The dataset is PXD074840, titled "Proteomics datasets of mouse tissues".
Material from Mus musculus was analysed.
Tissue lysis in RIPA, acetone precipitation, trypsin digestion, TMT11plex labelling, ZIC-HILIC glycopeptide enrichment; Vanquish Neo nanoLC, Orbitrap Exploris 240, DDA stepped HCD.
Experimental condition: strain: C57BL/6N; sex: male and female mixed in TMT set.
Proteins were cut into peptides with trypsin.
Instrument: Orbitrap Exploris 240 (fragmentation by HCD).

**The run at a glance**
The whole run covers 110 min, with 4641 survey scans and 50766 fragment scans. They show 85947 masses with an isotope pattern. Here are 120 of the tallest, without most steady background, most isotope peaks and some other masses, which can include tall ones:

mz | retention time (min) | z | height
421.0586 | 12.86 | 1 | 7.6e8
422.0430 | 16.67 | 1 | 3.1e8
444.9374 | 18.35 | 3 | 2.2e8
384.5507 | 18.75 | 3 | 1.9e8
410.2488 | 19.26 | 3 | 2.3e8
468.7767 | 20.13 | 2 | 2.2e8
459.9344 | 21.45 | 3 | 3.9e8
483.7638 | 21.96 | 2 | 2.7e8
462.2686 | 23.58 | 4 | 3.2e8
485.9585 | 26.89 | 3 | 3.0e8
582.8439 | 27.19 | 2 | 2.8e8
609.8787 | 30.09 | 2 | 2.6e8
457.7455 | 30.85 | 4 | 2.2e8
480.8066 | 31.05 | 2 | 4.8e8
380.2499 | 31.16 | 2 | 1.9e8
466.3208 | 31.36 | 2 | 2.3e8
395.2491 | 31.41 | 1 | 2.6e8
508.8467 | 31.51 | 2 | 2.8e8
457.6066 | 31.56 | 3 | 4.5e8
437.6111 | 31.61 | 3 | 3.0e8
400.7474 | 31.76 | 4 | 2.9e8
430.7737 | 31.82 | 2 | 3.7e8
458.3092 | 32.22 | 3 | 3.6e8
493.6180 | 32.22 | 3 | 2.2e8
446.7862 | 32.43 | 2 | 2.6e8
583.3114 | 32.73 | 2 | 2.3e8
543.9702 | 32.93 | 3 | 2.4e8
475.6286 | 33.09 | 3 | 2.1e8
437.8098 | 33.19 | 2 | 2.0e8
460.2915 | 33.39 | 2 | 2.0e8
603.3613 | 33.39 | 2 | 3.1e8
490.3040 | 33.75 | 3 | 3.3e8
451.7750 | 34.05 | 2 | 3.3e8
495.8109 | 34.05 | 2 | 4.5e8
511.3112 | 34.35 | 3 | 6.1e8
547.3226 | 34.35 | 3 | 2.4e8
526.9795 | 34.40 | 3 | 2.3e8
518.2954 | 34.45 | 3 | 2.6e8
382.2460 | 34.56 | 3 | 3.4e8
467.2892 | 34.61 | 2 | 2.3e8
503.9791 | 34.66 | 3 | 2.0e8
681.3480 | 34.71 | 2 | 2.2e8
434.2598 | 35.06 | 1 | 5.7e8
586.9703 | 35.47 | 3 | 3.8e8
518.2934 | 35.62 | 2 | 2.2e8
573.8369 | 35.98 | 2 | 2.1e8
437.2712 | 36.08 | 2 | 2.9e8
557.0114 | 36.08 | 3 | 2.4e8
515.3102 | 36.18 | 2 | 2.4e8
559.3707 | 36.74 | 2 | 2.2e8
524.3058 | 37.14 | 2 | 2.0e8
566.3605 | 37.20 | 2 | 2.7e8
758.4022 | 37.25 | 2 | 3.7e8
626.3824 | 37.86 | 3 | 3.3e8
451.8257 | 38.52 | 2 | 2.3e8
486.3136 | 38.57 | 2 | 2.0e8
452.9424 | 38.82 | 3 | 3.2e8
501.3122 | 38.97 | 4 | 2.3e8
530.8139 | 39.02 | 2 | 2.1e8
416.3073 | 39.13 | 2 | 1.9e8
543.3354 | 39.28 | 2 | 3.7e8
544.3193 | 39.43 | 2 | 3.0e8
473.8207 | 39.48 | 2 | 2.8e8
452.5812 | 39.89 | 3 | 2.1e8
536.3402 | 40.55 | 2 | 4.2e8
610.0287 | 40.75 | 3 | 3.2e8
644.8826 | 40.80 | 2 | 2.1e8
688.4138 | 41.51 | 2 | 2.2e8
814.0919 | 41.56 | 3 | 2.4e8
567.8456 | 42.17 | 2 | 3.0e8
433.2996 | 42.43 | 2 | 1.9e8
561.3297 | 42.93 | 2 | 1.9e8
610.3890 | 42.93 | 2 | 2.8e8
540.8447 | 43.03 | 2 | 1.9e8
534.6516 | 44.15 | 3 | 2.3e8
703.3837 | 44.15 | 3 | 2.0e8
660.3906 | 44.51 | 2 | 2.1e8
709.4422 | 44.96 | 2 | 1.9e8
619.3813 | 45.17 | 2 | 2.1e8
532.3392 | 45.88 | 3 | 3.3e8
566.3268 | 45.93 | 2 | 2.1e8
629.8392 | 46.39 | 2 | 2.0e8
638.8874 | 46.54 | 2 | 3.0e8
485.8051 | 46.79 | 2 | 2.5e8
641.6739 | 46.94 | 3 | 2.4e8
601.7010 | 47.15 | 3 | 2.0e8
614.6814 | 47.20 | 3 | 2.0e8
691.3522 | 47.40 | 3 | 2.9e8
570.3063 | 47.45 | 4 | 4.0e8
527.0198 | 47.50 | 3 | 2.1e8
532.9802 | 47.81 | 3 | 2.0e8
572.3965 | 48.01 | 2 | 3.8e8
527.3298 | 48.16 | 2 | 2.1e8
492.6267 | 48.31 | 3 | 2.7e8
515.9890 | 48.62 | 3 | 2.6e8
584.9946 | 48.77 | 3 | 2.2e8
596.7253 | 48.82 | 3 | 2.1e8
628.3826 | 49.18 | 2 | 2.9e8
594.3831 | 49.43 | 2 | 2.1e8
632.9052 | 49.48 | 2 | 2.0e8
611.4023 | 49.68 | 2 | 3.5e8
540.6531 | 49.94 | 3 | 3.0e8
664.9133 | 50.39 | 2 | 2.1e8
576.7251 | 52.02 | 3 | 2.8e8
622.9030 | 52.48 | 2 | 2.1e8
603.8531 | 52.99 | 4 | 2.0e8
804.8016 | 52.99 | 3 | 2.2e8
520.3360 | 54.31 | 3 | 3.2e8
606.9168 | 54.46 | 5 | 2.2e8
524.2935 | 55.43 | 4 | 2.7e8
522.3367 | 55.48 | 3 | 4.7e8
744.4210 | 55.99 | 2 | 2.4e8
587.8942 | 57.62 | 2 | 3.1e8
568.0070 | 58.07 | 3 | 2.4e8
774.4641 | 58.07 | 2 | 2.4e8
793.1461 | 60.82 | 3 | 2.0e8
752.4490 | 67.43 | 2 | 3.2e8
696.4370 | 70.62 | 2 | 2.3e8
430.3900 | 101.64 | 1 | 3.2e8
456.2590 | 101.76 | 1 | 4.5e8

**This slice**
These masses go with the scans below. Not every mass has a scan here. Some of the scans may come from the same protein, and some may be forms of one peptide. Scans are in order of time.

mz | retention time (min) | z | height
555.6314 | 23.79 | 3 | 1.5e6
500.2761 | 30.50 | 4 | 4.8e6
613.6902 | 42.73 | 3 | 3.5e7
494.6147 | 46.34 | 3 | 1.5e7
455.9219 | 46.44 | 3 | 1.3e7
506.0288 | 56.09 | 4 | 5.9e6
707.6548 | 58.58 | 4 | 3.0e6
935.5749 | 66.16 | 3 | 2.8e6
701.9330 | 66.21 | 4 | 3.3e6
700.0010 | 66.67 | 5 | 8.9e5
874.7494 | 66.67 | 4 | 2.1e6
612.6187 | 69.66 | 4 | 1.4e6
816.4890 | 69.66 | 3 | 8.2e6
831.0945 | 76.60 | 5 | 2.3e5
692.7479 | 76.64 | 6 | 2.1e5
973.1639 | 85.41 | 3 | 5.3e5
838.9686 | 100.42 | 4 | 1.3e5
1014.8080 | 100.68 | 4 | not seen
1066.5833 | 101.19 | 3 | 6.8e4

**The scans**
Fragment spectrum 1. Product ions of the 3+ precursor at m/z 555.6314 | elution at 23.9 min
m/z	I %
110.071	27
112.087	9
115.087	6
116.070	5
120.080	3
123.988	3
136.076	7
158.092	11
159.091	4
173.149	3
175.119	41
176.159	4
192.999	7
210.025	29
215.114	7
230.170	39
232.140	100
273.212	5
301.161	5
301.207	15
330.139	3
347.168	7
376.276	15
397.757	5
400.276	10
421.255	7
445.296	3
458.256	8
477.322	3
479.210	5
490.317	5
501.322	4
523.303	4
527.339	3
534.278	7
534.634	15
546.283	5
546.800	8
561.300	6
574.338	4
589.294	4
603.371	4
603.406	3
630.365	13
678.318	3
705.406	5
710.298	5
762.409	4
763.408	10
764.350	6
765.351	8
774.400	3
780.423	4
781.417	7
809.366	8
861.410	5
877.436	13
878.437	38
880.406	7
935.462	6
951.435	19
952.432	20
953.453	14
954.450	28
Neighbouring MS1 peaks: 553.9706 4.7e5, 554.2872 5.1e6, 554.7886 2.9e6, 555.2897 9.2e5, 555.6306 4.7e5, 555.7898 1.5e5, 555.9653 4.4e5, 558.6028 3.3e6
Annotated peaks: 376.28 is y1+, 477.32 is y2+, 705.41 is y4+, 458.26 is b2+, 589.29 is b3+, 861.41 is b6+, 574.34 is y3-NH3+, 561.30 is a3+, 230.17 is tag ion
ID: [+229.1629]-NNMQSGVNNTK[+229.1629] - 75%; alternatively anything else - 25%

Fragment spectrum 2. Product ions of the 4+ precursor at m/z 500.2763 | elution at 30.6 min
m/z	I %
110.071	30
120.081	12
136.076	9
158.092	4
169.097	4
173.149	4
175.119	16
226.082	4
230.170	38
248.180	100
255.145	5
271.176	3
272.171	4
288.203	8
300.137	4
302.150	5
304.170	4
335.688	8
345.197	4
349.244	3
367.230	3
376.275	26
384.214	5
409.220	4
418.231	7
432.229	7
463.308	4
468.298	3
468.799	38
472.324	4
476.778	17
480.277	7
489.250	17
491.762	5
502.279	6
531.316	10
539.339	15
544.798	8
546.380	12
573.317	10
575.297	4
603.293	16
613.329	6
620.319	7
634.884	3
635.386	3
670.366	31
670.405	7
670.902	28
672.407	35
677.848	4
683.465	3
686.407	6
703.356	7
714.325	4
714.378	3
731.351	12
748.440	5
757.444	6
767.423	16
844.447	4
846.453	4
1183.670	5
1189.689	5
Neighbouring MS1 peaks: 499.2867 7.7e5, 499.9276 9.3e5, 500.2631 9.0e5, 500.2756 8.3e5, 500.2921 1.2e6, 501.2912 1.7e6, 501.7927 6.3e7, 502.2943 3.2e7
Annotated peaks: 376.28 is y1+, 463.31 is y2+, 480.28 is y7++, 544.80 is y8++, 613.33 is y9++, 409.22 is y9+++, 677.85 is y10++, 418.23 is b2+, 531.32 is b3+, 110.07 is imm(H), 230.17 is tag ion
ID: [+229.1629]-GMIIEHEGDRPASK[+229.1629] - 99%

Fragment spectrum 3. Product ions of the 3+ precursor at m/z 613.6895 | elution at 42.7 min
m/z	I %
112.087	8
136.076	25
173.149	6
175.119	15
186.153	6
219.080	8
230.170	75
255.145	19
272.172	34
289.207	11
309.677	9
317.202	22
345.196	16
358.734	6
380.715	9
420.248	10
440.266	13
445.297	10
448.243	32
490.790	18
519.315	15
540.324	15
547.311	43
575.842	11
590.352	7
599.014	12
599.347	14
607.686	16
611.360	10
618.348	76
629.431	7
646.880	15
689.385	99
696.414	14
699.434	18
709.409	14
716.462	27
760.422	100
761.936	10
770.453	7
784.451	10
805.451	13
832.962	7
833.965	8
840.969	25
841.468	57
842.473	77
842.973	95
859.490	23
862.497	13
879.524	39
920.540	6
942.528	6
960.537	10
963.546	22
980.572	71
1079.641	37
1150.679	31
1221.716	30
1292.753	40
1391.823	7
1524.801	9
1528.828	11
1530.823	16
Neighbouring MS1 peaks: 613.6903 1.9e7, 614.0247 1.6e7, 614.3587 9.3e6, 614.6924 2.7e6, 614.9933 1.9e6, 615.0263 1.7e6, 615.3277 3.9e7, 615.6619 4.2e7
Annotated peaks: 175.12 is y1+, 272.17 is y2+, 629.43 is y3+, 716.46 is y4+, 358.73 is y4++, 879.52 is y5+, 440.27 is y5++, 980.57 is y6+, 490.79 is y6++, 1079.64 is y7+, 540.32 is y7++, 1150.68 is y8+, 575.84 is y8++, 1221.72 is y9+, 611.36 is y9++, 1292.75 is y10+, 646.88 is y10++, 1391.82 is y11+, 696.41 is y11++, 761.94 is y12++, 317.20 is b1+, 448.24 is b2+, 547.31 is b3+, 618.35 is b4+, 689.39 is b5+, 760.42 is b6+, 859.49 is b7+, 960.54 is b8+, 784.45 is b11++, 255.15 is y2-NH3+, 699.43 is y4-NH3+, 862.50 is y5-NH3+, 963.55 is y6-NH3+, 942.53 is b8-H2O+, 289.21 is a1+, 420.25 is a2+, 519.32 is a3+, 590.35 is a4+, 607.69 is prec-H2O+++, 445.30 is internal-SK[+229.1629], 709.41 is internal-TYSK[+229.1629], 112.09 is imm(R-NH3), 136.08 is imm(Y), 230.17 is tag ion
ID: [+229.1629]-SMVAAAVTYSK[+229.1629]PR - 99%

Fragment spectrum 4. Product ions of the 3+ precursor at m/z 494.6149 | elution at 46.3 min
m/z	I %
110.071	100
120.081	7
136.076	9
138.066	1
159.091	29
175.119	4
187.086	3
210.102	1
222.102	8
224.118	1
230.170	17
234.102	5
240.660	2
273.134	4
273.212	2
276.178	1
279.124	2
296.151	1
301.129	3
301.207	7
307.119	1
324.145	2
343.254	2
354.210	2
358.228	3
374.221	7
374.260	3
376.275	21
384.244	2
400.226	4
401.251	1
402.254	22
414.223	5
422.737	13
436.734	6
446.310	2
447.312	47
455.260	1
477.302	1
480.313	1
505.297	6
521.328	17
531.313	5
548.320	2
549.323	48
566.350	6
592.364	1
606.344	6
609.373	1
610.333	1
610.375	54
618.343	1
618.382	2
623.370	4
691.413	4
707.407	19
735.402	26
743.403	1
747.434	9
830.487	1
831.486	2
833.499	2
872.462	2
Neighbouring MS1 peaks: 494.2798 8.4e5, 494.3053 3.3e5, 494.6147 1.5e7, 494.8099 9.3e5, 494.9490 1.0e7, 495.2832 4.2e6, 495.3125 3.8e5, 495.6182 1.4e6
Annotated peaks: 376.28 is y1+, 447.31 is y2+, 610.38 is y3+, 747.43 is y4+, 374.22 is y4++, 301.21 is b1+, 402.25 is b2+, 549.32 is b3+, 735.40 is b4+, 872.46 is b5+, 436.73 is b5++, 592.36 is y3-H2O+, 384.24 is b2-H2O+, 531.31 is b3-H2O+, 273.21 is a1+, 374.26 is a2+, 521.33 is a3+, 707.41 is a4+, 273.13 is internal-HY-CO, 296.15 is internal-WH-CO, 301.13 is internal-HY, 324.15 is internal-WH, 110.07 is imm(H), 120.08 is imm(F), 136.08 is imm(Y), 159.09 is imm(W), 230.17 is tag ion
ID: [+229.1629]-ATFWHYAK[+229.1629] - 99%

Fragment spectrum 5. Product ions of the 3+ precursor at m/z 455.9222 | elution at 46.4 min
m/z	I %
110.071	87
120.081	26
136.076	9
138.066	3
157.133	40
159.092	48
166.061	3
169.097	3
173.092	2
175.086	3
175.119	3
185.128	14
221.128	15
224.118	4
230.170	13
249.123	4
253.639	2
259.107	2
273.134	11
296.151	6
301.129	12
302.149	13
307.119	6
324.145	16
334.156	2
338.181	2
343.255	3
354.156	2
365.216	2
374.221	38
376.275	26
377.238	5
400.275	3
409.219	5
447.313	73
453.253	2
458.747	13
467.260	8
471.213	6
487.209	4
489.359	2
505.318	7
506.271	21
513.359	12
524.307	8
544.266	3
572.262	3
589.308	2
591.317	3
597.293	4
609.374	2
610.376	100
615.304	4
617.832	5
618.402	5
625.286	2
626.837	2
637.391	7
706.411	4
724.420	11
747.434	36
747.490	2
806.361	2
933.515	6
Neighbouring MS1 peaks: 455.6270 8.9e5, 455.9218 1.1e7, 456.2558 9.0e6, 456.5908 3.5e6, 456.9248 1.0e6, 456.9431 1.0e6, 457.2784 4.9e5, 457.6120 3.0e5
Relative to scan 4, the neutral mass is about 116.08 Da lighter. Shared peaks include that scan's y1+, y2+, y3+, y4+ and y4++. Moved by the same mass: scan 4's b1+ to 185.13 (b2+ here).
Annotated peaks: 376.28 is y1+, 447.31 is y2+, 610.38 is y3+, 747.43 is y4+, 374.22 is y4++, 933.52 is y5+, 467.26 is y5++, 591.32 is y7++, 626.84 is y8++, 185.13 is b2+, 458.75 is y5-NH3++, 617.83 is y8-H2O++, 157.13 is a2+, 173.09 is internal-AT, 221.13 is internal-TF-CO, 249.12 is internal-TF, 273.13 is internal-HY-CO, 296.15 is internal-WH-CO, 301.13 is internal-HY, 324.15 is internal-WH, 334.16 is internal-FW, 471.21 is internal-FWH, 487.21 is internal-WHY, 572.26 is internal-TFWH, 110.07 is imm(H), 120.08 is imm(F), 136.08 is imm(Y), 159.09 is imm(W), 230.17 is tag ion
ID: LATFWHYAK[+229.1629] - 99%

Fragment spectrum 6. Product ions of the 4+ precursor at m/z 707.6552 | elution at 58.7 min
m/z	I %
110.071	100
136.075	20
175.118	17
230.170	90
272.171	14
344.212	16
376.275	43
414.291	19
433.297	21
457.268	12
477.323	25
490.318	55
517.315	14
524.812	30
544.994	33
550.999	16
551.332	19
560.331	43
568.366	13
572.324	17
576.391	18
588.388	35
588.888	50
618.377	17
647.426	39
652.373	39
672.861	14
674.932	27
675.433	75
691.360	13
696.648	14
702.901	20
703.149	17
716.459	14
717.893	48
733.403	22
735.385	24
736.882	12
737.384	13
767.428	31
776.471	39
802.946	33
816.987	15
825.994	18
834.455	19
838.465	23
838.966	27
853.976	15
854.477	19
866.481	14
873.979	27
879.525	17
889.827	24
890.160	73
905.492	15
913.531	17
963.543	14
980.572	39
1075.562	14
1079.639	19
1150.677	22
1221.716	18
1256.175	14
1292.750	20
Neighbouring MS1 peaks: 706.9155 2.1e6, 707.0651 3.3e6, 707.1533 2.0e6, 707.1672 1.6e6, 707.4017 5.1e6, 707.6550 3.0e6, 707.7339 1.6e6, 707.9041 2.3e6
Annotated peaks: 175.12 is y1+, 272.17 is y2+, 716.46 is y4+, 879.53 is y5+, 980.57 is y6+, 1079.64 is y7+, 1150.68 is y8+, 1221.72 is y9+, 1292.75 is y10+, 853.98 is y14++, 344.21 is b1+, 691.36 is b4+, 524.81 is b5++, 560.33 is b6++, 652.37 is b8++, 717.89 is b9++, 767.43 is b10++, 802.95 is b11++, 838.47 is b12++, 873.98 is b13++, 963.54 is y6-NH3+, 702.90 is prec-NH3++++, 136.08 is imm(Y), 230.17 is tag ion, 703.15 is prec-NH3++++ 13C, 838.97 is b12++ 13C, 854.48 is y14++ 13C
ID: [+229.1629]-NFAEK[+229.1629]APSMVAAAVTYSK[+229.1629]PR with an M+2 precursor - 99%

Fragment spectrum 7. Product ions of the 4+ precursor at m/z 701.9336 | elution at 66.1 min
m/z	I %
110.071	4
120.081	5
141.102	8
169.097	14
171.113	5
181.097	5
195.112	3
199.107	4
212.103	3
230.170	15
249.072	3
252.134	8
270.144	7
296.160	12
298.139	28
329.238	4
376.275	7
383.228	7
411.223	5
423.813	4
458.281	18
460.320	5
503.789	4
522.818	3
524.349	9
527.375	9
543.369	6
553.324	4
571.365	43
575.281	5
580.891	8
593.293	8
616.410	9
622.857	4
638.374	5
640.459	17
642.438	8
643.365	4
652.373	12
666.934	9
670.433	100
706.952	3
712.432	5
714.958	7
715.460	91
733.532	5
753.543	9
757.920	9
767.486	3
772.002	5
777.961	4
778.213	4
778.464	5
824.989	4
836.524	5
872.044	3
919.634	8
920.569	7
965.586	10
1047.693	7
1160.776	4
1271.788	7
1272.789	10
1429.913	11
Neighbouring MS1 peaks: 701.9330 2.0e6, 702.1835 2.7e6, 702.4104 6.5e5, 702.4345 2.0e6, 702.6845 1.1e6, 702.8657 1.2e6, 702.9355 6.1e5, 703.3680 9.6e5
Annotated peaks: 376.28 is y1+, 733.53 is y2+, 919.63 is y4+, 460.32 is y4++, 1047.69 is y5+, 524.35 is y5++, 1160.78 is y6+, 580.89 is y6++, 616.41 is y7++, 666.93 is y8++, 1429.91 is y9+, 715.46 is y9++, 772.00 is y10++, 836.52 is y11++, 872.04 is y12++, 920.57 is y13++, 712.43 is y16+++, 329.24 is b1+, 458.28 is b2+, 571.37 is b3+, 670.43 is b4+, 767.49 is b5+, 965.59 is b7+, 706.95 is y9-NH3++, 543.37 is a3+, 642.44 is a4+, 141.10 is internal-PA-CO, 169.10 is internal-PA, 171.11 is internal-PT-CO, 181.10 is internal-PT-H2O, 195.11 is internal-PP, 199.11 is internal-PT, 252.13 is internal-TPA-H2O, 270.14 is internal-TPA, 296.16 is internal-PPT, 298.14 is internal-PAE, 383.23 is internal-IPTA, 411.22 is internal-PAEI, 593.29 is internal-PPTPAE, 230.17 is tag ion
ID: [+229.1629]-VELVPPTPAEIPTAIQSVK[+229.1629]K[+229.1629] - 99%

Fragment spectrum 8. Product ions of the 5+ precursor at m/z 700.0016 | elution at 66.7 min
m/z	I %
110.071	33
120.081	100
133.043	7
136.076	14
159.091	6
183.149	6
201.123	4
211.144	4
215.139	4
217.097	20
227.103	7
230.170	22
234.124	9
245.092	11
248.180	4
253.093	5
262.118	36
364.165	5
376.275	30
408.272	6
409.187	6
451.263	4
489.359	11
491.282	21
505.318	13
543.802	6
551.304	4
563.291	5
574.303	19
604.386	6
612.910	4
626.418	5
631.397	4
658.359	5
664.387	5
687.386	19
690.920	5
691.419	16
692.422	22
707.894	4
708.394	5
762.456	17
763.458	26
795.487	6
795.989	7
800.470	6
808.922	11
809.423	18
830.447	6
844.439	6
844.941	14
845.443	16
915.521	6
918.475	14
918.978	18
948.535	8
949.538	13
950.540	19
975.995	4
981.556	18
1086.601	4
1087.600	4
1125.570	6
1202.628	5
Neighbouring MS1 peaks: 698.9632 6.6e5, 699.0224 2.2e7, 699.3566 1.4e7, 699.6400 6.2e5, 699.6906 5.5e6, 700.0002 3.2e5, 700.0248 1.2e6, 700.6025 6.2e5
Annotated peaks: 376.28 is y1+, 489.36 is y2+, 626.42 is y3+, 981.56 is y6+, 491.28 is y6++, 451.26 is y10+++, 574.30 is b3+, 687.39 is b4+, 800.47 is b5+, 915.52 is b12++, 110.07 is imm(H), 230.17 is tag ion
ID: [+229.1629]-DTQLITVDEK[+229.1629]LDITTLTGVPEEHIK[+229.1629] - 90%

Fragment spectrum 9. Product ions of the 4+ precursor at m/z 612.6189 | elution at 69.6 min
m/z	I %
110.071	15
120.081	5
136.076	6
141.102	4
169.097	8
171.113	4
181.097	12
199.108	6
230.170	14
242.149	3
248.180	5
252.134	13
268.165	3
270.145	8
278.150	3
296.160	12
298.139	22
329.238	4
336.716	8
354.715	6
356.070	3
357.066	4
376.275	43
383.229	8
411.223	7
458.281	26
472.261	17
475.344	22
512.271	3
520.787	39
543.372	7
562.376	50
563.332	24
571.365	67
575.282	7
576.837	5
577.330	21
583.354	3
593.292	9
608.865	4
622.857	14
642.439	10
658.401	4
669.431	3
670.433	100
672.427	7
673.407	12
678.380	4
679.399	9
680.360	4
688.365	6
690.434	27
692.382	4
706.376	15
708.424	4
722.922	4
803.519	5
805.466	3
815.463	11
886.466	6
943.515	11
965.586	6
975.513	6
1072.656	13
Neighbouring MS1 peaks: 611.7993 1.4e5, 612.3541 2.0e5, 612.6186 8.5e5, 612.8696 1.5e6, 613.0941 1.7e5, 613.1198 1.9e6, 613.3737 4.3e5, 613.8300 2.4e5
Relative to scan 7, the neutral mass is about 357.26 Da lighter. Shared peaks include scan 7's b1+, b2+, b3+, b4+, b7+ and y1+. Shifted by that mass: that scan's y4+ to 562.38 (y3+ here), y5+ to 690.43 (y4+ here), y6+ to 803.52 (y5+ here), y9+ to 1072.66 (y8+ here).
Annotated peaks: 376.28 is y1+, 475.34 is y2+, 562.38 is y3+, 690.43 is y4+, 803.52 is y5+, 1072.66 is y8+, 329.24 is b1+, 458.28 is b2+, 571.37 is b3+, 670.43 is b4+, 965.59 is b7+, 672.43 is y4-H2O+, 673.41 is y4-NH3+, 336.72 is y4-H2O++, 543.37 is a3+, 642.44 is a4+, 141.10 is internal-PA-CO, 169.10 is internal-PA, 171.11 is internal-PT-CO, 181.10 is internal-PT-H2O, 199.11 is internal-PT, 242.15 is internal-IQ, 252.13 is internal-TPA-H2O, 270.15 is internal-TPA, 278.15 is internal-PPT-H2O, 296.16 is internal-PPT, 298.14 is internal-PAE, 383.23 is internal-IPTA, 411.22 is internal-PAEI, 593.29 is internal-PPTPAE, 230.17 is tag ion
ID: [+229.1629]-VELVPPTPAEIPTAIQSVK[+229.1629] - 99%

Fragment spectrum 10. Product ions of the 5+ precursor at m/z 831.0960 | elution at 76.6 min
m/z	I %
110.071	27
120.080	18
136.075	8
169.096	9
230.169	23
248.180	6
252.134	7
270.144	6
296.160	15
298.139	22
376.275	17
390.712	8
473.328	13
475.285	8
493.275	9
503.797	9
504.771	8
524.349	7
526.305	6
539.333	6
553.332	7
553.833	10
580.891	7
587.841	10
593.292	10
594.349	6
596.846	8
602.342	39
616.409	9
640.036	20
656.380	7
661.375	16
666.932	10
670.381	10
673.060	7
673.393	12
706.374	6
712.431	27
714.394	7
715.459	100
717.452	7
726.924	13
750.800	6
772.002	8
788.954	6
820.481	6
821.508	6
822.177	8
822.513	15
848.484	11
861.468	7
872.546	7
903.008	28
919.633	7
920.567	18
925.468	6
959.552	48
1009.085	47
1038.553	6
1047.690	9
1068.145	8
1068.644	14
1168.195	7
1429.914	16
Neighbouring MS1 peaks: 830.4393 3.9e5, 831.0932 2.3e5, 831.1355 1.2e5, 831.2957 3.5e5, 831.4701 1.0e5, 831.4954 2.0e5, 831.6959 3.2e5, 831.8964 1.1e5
Relative to scan 7, the neutral mass is about 1346.74 Da heavier. Shared peaks include that scan's y6++, y7++, y8++, y9+, y9++, y10++, y13++ and y16+++.
Annotated peaks: 376.28 is y1+, 919.63 is y4+, 1047.69 is y5+, 524.35 is y5++, 580.89 is y6++, 616.41 is y7++, 666.93 is y8++, 1429.91 is y9+, 715.46 is y9++, 772.00 is y10++, 920.57 is y13++, 1068.15 is y16++, 712.43 is y16+++, 848.48 is b5+, 493.28 is b6++, 788.95 is b9++, 526.31 is b9+++, 903.01 is b11++, 602.34 is b11+++, 959.55 is b12++, 640.04 is b12+++, 1009.09 is b13++, 673.06 is b13+++, 169.10 is internal-PA, 252.13 is internal-TPA-H2O, 270.14 is internal-TPA, 296.16 is internal-PPT, 298.14 is internal-PAE, 593.29 is internal-PPTPAE, 110.07 is imm(H), 120.08 is imm(F), 136.08 is imm(Y), 230.17 is tag ion, 673.39 is b13+++ 13C, 1068.64 is y16++ 13C
ID: [+229.1629]-LATFWHYAK[+229.1629]VELVPPTPAEIPTAIQSVK[+229.1629]K[+229.1629] - 99%
Probable co-eluting peptide: [+229.1629]-LLVEHQGVSFLLAEMAM[+15.9949]K[+229.1629] (3+), giving 594.35 is y3+, 821.51 is b5+, 925.47 is y6+, 1038.55 is y7+

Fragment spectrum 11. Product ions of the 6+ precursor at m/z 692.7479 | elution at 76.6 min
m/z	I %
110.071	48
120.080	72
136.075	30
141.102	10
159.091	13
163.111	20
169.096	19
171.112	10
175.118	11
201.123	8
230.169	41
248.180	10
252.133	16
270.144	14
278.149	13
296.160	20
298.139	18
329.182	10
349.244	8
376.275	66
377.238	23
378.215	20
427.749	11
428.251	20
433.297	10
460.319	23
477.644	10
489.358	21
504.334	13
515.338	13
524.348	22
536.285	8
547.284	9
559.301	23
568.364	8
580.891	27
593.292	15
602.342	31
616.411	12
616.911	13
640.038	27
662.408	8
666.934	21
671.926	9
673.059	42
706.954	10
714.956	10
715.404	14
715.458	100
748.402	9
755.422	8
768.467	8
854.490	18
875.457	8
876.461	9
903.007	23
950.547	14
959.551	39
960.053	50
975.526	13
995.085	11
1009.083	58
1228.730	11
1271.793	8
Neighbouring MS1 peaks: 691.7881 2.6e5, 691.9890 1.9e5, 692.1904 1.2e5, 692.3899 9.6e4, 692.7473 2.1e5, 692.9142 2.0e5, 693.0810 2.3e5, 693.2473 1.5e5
Same neutral mass as scan 10, at another charge and at about the same time. Shared peaks include scan 10's b13++, b13+++, y1+, y5++, y6++, y7++, y8++ and y9++.
Annotated peaks: 376.28 is y1+, 460.32 is y4++, 524.35 is y5++, 580.89 is y6++, 616.41 is y7++, 666.93 is y8++, 715.46 is y9++, 515.34 is b3+, 662.41 is b4+, 903.01 is b11++, 602.34 is b11+++, 959.55 is b12++, 640.04 is b12+++, 1009.08 is b13++, 673.06 is b13+++, 950.55 is b12-H2O++, 141.10 is internal-PA-CO, 169.10 is internal-PA, 252.13 is internal-TPA-H2O, 270.14 is internal-TPA, 278.15 is internal-PPT-H2O, 296.16 is internal-PPT, 298.14 is internal-PAE, 329.18 is internal-IQS, 428.25 is internal-IQSV, 593.29 is internal-PPTPAE, 110.07 is imm(H), 120.08 is imm(F), 136.08 is imm(Y), 159.09 is imm(W), 230.17 is tag ion, 616.91 is y7++ 13C, 960.05 is b12++ 13C
ID: [+229.1629]-LATFWHYAK[+229.1629]VELVPPTPAEIPTAIQSVK[+229.1629]K[+229.1629] - 90%

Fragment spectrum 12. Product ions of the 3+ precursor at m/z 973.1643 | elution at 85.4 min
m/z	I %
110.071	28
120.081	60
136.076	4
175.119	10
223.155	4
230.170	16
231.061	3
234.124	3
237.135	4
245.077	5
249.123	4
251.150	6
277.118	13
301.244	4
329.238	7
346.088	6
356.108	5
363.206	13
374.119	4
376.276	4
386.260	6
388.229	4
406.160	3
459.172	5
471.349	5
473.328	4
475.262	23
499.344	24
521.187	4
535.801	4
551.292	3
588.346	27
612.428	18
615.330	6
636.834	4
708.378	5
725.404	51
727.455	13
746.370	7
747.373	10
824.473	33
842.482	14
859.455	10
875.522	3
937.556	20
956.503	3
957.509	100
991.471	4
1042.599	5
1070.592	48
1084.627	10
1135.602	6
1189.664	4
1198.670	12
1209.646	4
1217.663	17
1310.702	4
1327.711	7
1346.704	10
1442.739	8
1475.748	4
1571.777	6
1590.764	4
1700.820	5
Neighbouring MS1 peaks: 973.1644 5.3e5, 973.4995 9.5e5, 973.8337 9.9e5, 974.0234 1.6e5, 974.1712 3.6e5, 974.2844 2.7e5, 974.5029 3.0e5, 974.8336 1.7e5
Annotated peaks: 175.12 is y1+, 388.23 is y3+, 475.26 is y4+, 588.35 is y5+, 725.40 is y6+, 363.21 is y6++, 824.47 is y7+, 937.56 is y8+, 1084.63 is y9+, 1198.67 is y10+, 1327.71 is y11+, 1442.74 is y12+, 1571.78 is y13+, 1700.82 is y14+, 329.24 is b1+, 386.26 is b2+, 499.34 is b3+, 612.43 is b4+, 727.46 is b5+, 842.48 is b6+, 957.51 is b7+, 1070.59 is b8+, 1217.66 is b9+, 1346.70 is b10+, 1475.75 is b11+, 1590.76 is b12+, 708.38 is y6-NH3+, 301.24 is a1+, 471.35 is a3+, 1042.60 is a8+, 1189.66 is a9+, 223.16 is internal-HL-CO, 231.06 is internal-DD, 237.14 is internal-VH, 245.08 is internal-ED, 249.12 is internal-FE-CO, 251.15 is internal-HL, 277.12 is internal-FE, 346.09 is internal-DDD, 356.11 is internal-EED-H2O, 374.12 is internal-EED, 406.16 is internal-FEE, 459.17 is internal-IDDD, 521.19 is internal-FEED, 110.07 is imm(H), 120.08 is imm(F), 230.17 is tag ion
ID: [+229.1629]-VGIIDDDIFEEDENFLVHLSNVR - 99%

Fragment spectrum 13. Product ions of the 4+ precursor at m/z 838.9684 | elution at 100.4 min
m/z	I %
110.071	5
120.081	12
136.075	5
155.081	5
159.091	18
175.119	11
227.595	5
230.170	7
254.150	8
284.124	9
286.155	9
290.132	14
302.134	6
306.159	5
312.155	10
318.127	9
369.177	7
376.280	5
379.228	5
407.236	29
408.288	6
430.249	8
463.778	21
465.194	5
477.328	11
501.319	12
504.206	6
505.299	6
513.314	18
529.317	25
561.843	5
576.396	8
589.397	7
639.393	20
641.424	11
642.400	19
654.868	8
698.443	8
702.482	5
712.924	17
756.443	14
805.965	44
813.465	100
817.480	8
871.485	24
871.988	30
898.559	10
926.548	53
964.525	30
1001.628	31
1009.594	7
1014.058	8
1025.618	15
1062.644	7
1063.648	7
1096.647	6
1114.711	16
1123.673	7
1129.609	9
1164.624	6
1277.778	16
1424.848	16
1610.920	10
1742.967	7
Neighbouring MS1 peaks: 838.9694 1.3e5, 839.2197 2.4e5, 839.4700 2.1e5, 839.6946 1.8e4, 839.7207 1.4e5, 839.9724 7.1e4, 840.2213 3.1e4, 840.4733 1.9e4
Annotated peaks: 175.12 is y1+, 589.40 is y3+, 702.48 is y4+, 408.29 is y5++, 1001.63 is y7+, 501.32 is y7++, 1114.71 is y8+, 1277.78 is y9+, 639.39 is y9++, 1424.85 is y10+, 712.92 is y10++, 1610.92 is y11+, 805.97 is y11++, 871.49 is y12++, 964.53 is y13++, 1014.06 is y14++, 1164.62 is y17++, 430.25 is b2+, 529.32 is b3+, 642.40 is b4+, 756.44 is b5+, 813.47 is b6+, 926.55 is b7+, 1025.62 is b8+, 1096.65 is b9+, 898.56 is a7+, 284.12 is internal-ATE-H2O, 286.16 is internal-VW, 290.13 is internal-WM-CO, 302.13 is internal-ATE, 318.13 is internal-WM, 465.19 is internal-MWF, 504.21 is internal-WMW, 120.08 is imm(F), 136.08 is imm(Y), 159.09 is imm(W), 230.17 is tag ion, 871.99 is y12++ 13C
ID: [+229.1629]-EAVLNGLVATEVWMWFYIGEIIGK[+229.1629]R - 99%

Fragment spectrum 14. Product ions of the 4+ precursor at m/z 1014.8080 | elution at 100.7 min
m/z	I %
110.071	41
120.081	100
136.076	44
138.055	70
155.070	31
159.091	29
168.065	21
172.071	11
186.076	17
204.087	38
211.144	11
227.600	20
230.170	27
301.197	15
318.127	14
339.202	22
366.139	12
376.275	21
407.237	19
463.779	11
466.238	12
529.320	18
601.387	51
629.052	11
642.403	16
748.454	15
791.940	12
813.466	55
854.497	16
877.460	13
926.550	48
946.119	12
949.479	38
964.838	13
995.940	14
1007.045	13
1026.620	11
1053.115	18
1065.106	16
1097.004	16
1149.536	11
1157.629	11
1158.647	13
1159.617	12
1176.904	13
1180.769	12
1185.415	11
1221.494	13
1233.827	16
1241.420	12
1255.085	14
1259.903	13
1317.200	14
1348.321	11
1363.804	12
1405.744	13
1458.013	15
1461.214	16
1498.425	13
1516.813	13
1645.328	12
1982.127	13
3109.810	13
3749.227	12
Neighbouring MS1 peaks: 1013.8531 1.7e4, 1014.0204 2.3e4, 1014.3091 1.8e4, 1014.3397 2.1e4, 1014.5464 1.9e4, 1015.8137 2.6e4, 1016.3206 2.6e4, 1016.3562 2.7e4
Against scan 13, the neutral mass is about 703.36 Da heavier. Shared peaks include that scan's b3+, b4+, b6+ and b7+.
Annotated peaks: 529.32 is b3+, 642.40 is b4+, 813.47 is b6+, 926.55 is b7+, 120.08 is imm(F), 136.08 is imm(Y), 159.09 is imm(W), 230.17 is tag ion
ID: [+229.1629]-EAVLNGLVATEVWMWFYIGEIIGK[+229.1629]RGIVGYDV - 60%; alternatively anything else - 40%

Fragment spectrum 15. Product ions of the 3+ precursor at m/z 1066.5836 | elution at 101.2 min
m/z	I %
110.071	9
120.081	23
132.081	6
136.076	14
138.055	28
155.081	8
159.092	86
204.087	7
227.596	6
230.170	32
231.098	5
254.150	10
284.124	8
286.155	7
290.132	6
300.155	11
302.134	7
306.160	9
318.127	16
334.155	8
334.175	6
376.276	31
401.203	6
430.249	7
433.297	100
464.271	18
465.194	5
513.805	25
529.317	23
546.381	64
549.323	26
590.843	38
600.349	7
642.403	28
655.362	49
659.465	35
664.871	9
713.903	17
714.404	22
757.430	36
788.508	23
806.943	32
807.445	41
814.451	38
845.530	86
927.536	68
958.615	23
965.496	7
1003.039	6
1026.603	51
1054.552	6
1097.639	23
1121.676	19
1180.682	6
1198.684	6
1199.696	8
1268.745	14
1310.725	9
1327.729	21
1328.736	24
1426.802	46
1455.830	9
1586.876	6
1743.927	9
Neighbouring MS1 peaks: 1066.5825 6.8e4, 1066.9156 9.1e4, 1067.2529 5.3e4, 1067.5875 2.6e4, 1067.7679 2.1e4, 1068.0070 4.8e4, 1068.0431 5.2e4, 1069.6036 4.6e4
Compared with scan 13, the neutral mass is about 155.12 Da lighter. The peaks in common include scan 13's b2+, b3+ and b4+.
Annotated peaks: 376.28 is y1+, 433.30 is y2+, 546.38 is y3+, 659.47 is y4+, 788.51 is y5+, 845.53 is y6+, 958.62 is y7+, 1121.68 is y8+, 1268.75 is y9+, 430.25 is b2+, 529.32 is b3+, 642.40 is b4+, 757.43 is b5+, 814.45 is b6+, 927.54 is b7+, 1026.60 is b8+, 1097.64 is b9+, 1198.68 is b10+, 1327.73 is b11+, 1426.80 is b12+, 1743.93 is b14+, 1180.68 is b10-H2O+, 231.10 is internal-TE, 284.12 is internal-ATE-H2O, 286.16 is internal-VW, 290.13 is internal-WM-CO, 300.16 is internal-IGE, 302.13 is internal-ATE, 306.16 is internal-WF-CO, 318.13 is internal-WM, 334.16 is internal-WF, 334.18 is internal-YIG, 401.20 is internal-VATE, 465.19 is internal-MWF, 120.08 is imm(F), 136.08 is imm(Y), 159.09 is imm(W), 230.17 is tag ion, 1199.70 is b10+ 13C, 1328.74 is b11+ 13C
ID: [+229.1629]-EAVLN[+0.9840]GLVATEVWMWFYIGEIIGK[+229.1629] - 99%

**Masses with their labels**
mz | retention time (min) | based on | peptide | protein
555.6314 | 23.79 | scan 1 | [+229.1629]-NNMQSGVNNTK[+229.1629] (uncertain) | Ndufs4, if the peptide is right
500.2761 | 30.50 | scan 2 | [+229.1629]-GMIIEHEGDRPASK[+229.1629] | Slc8a1
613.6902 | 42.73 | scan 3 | [+229.1629]-SMVAAAVTYSK[+229.1629]PR | Atp5mg
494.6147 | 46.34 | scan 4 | [+229.1629]-ATFWHYAK[+229.1629] | Atp5mg
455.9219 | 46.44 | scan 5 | LATFWHYAK[+229.1629] | Atp5mg
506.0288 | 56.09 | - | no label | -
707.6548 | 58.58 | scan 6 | [+229.1629]-NFAEK[+229.1629]APSMVAAAVTYSK[+229.1629]PR with an M+2 precursor | Atp5mg
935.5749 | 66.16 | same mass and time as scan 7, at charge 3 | [+229.1629]-VELVPPTPAEIPTAIQSVK[+229.1629]K[+229.1629] | Atp5mg
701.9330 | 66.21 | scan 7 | [+229.1629]-VELVPPTPAEIPTAIQSVK[+229.1629]K[+229.1629] | Atp5mg
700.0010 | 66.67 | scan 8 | [+229.1629]-DTQLITVDEK[+229.1629]LDITTLTGVPEEHIK[+229.1629] | Ndufs4
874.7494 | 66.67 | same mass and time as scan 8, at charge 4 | [+229.1629]-DTQLITVDEK[+229.1629]LDITTLTGVPEEHIK[+229.1629] | Ndufs4
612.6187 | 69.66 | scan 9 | [+229.1629]-VELVPPTPAEIPTAIQSVK[+229.1629] | Atp5mg
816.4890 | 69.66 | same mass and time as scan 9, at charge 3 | [+229.1629]-VELVPPTPAEIPTAIQSVK[+229.1629] | Atp5mg
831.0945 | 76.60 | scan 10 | [+229.1629]-LATFWHYAK[+229.1629]VELVPPTPAEIPTAIQSVK[+229.1629]K[+229.1629] | Atp5mg
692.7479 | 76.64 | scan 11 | [+229.1629]-LATFWHYAK[+229.1629]VELVPPTPAEIPTAIQSVK[+229.1629]K[+229.1629] | Atp5mg
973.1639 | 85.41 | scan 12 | [+229.1629]-VGIIDDDIFEEDENFLVHLSNVR | Slc8a1
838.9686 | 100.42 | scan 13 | [+229.1629]-EAVLNGLVATEVWMWFYIGEIIGK[+229.1629]R | Atp5mg
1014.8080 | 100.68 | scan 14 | [+229.1629]-EAVLNGLVATEVWMWFYIGEIIGK[+229.1629]RGIVGYDV (uncertain) | Atp5mg, if the peptide is right
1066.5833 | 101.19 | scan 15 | [+229.1629]-EAVLN[+0.9840]GLVATEVWMWFYIGEIIGK[+229.1629] | Atp5mg

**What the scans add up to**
- Scans 2 and 12: 2 peptides of Sodium/calcium exchanger 1 (Slc8a1, P70414). These scans cover residues 270-283 and 474-496 of its 970 residues.
- Scans 3, 4, 5, 6, 7, 9, 10, 11, 13 and 15: 9 peptides of ATP synthase F(0) complex subunit g, mitochondrial (Atp5mg, Q9CPQ8). These scans cover residues 7-55 and 72-96 of its 103 residues. Scan 14 may belong here too.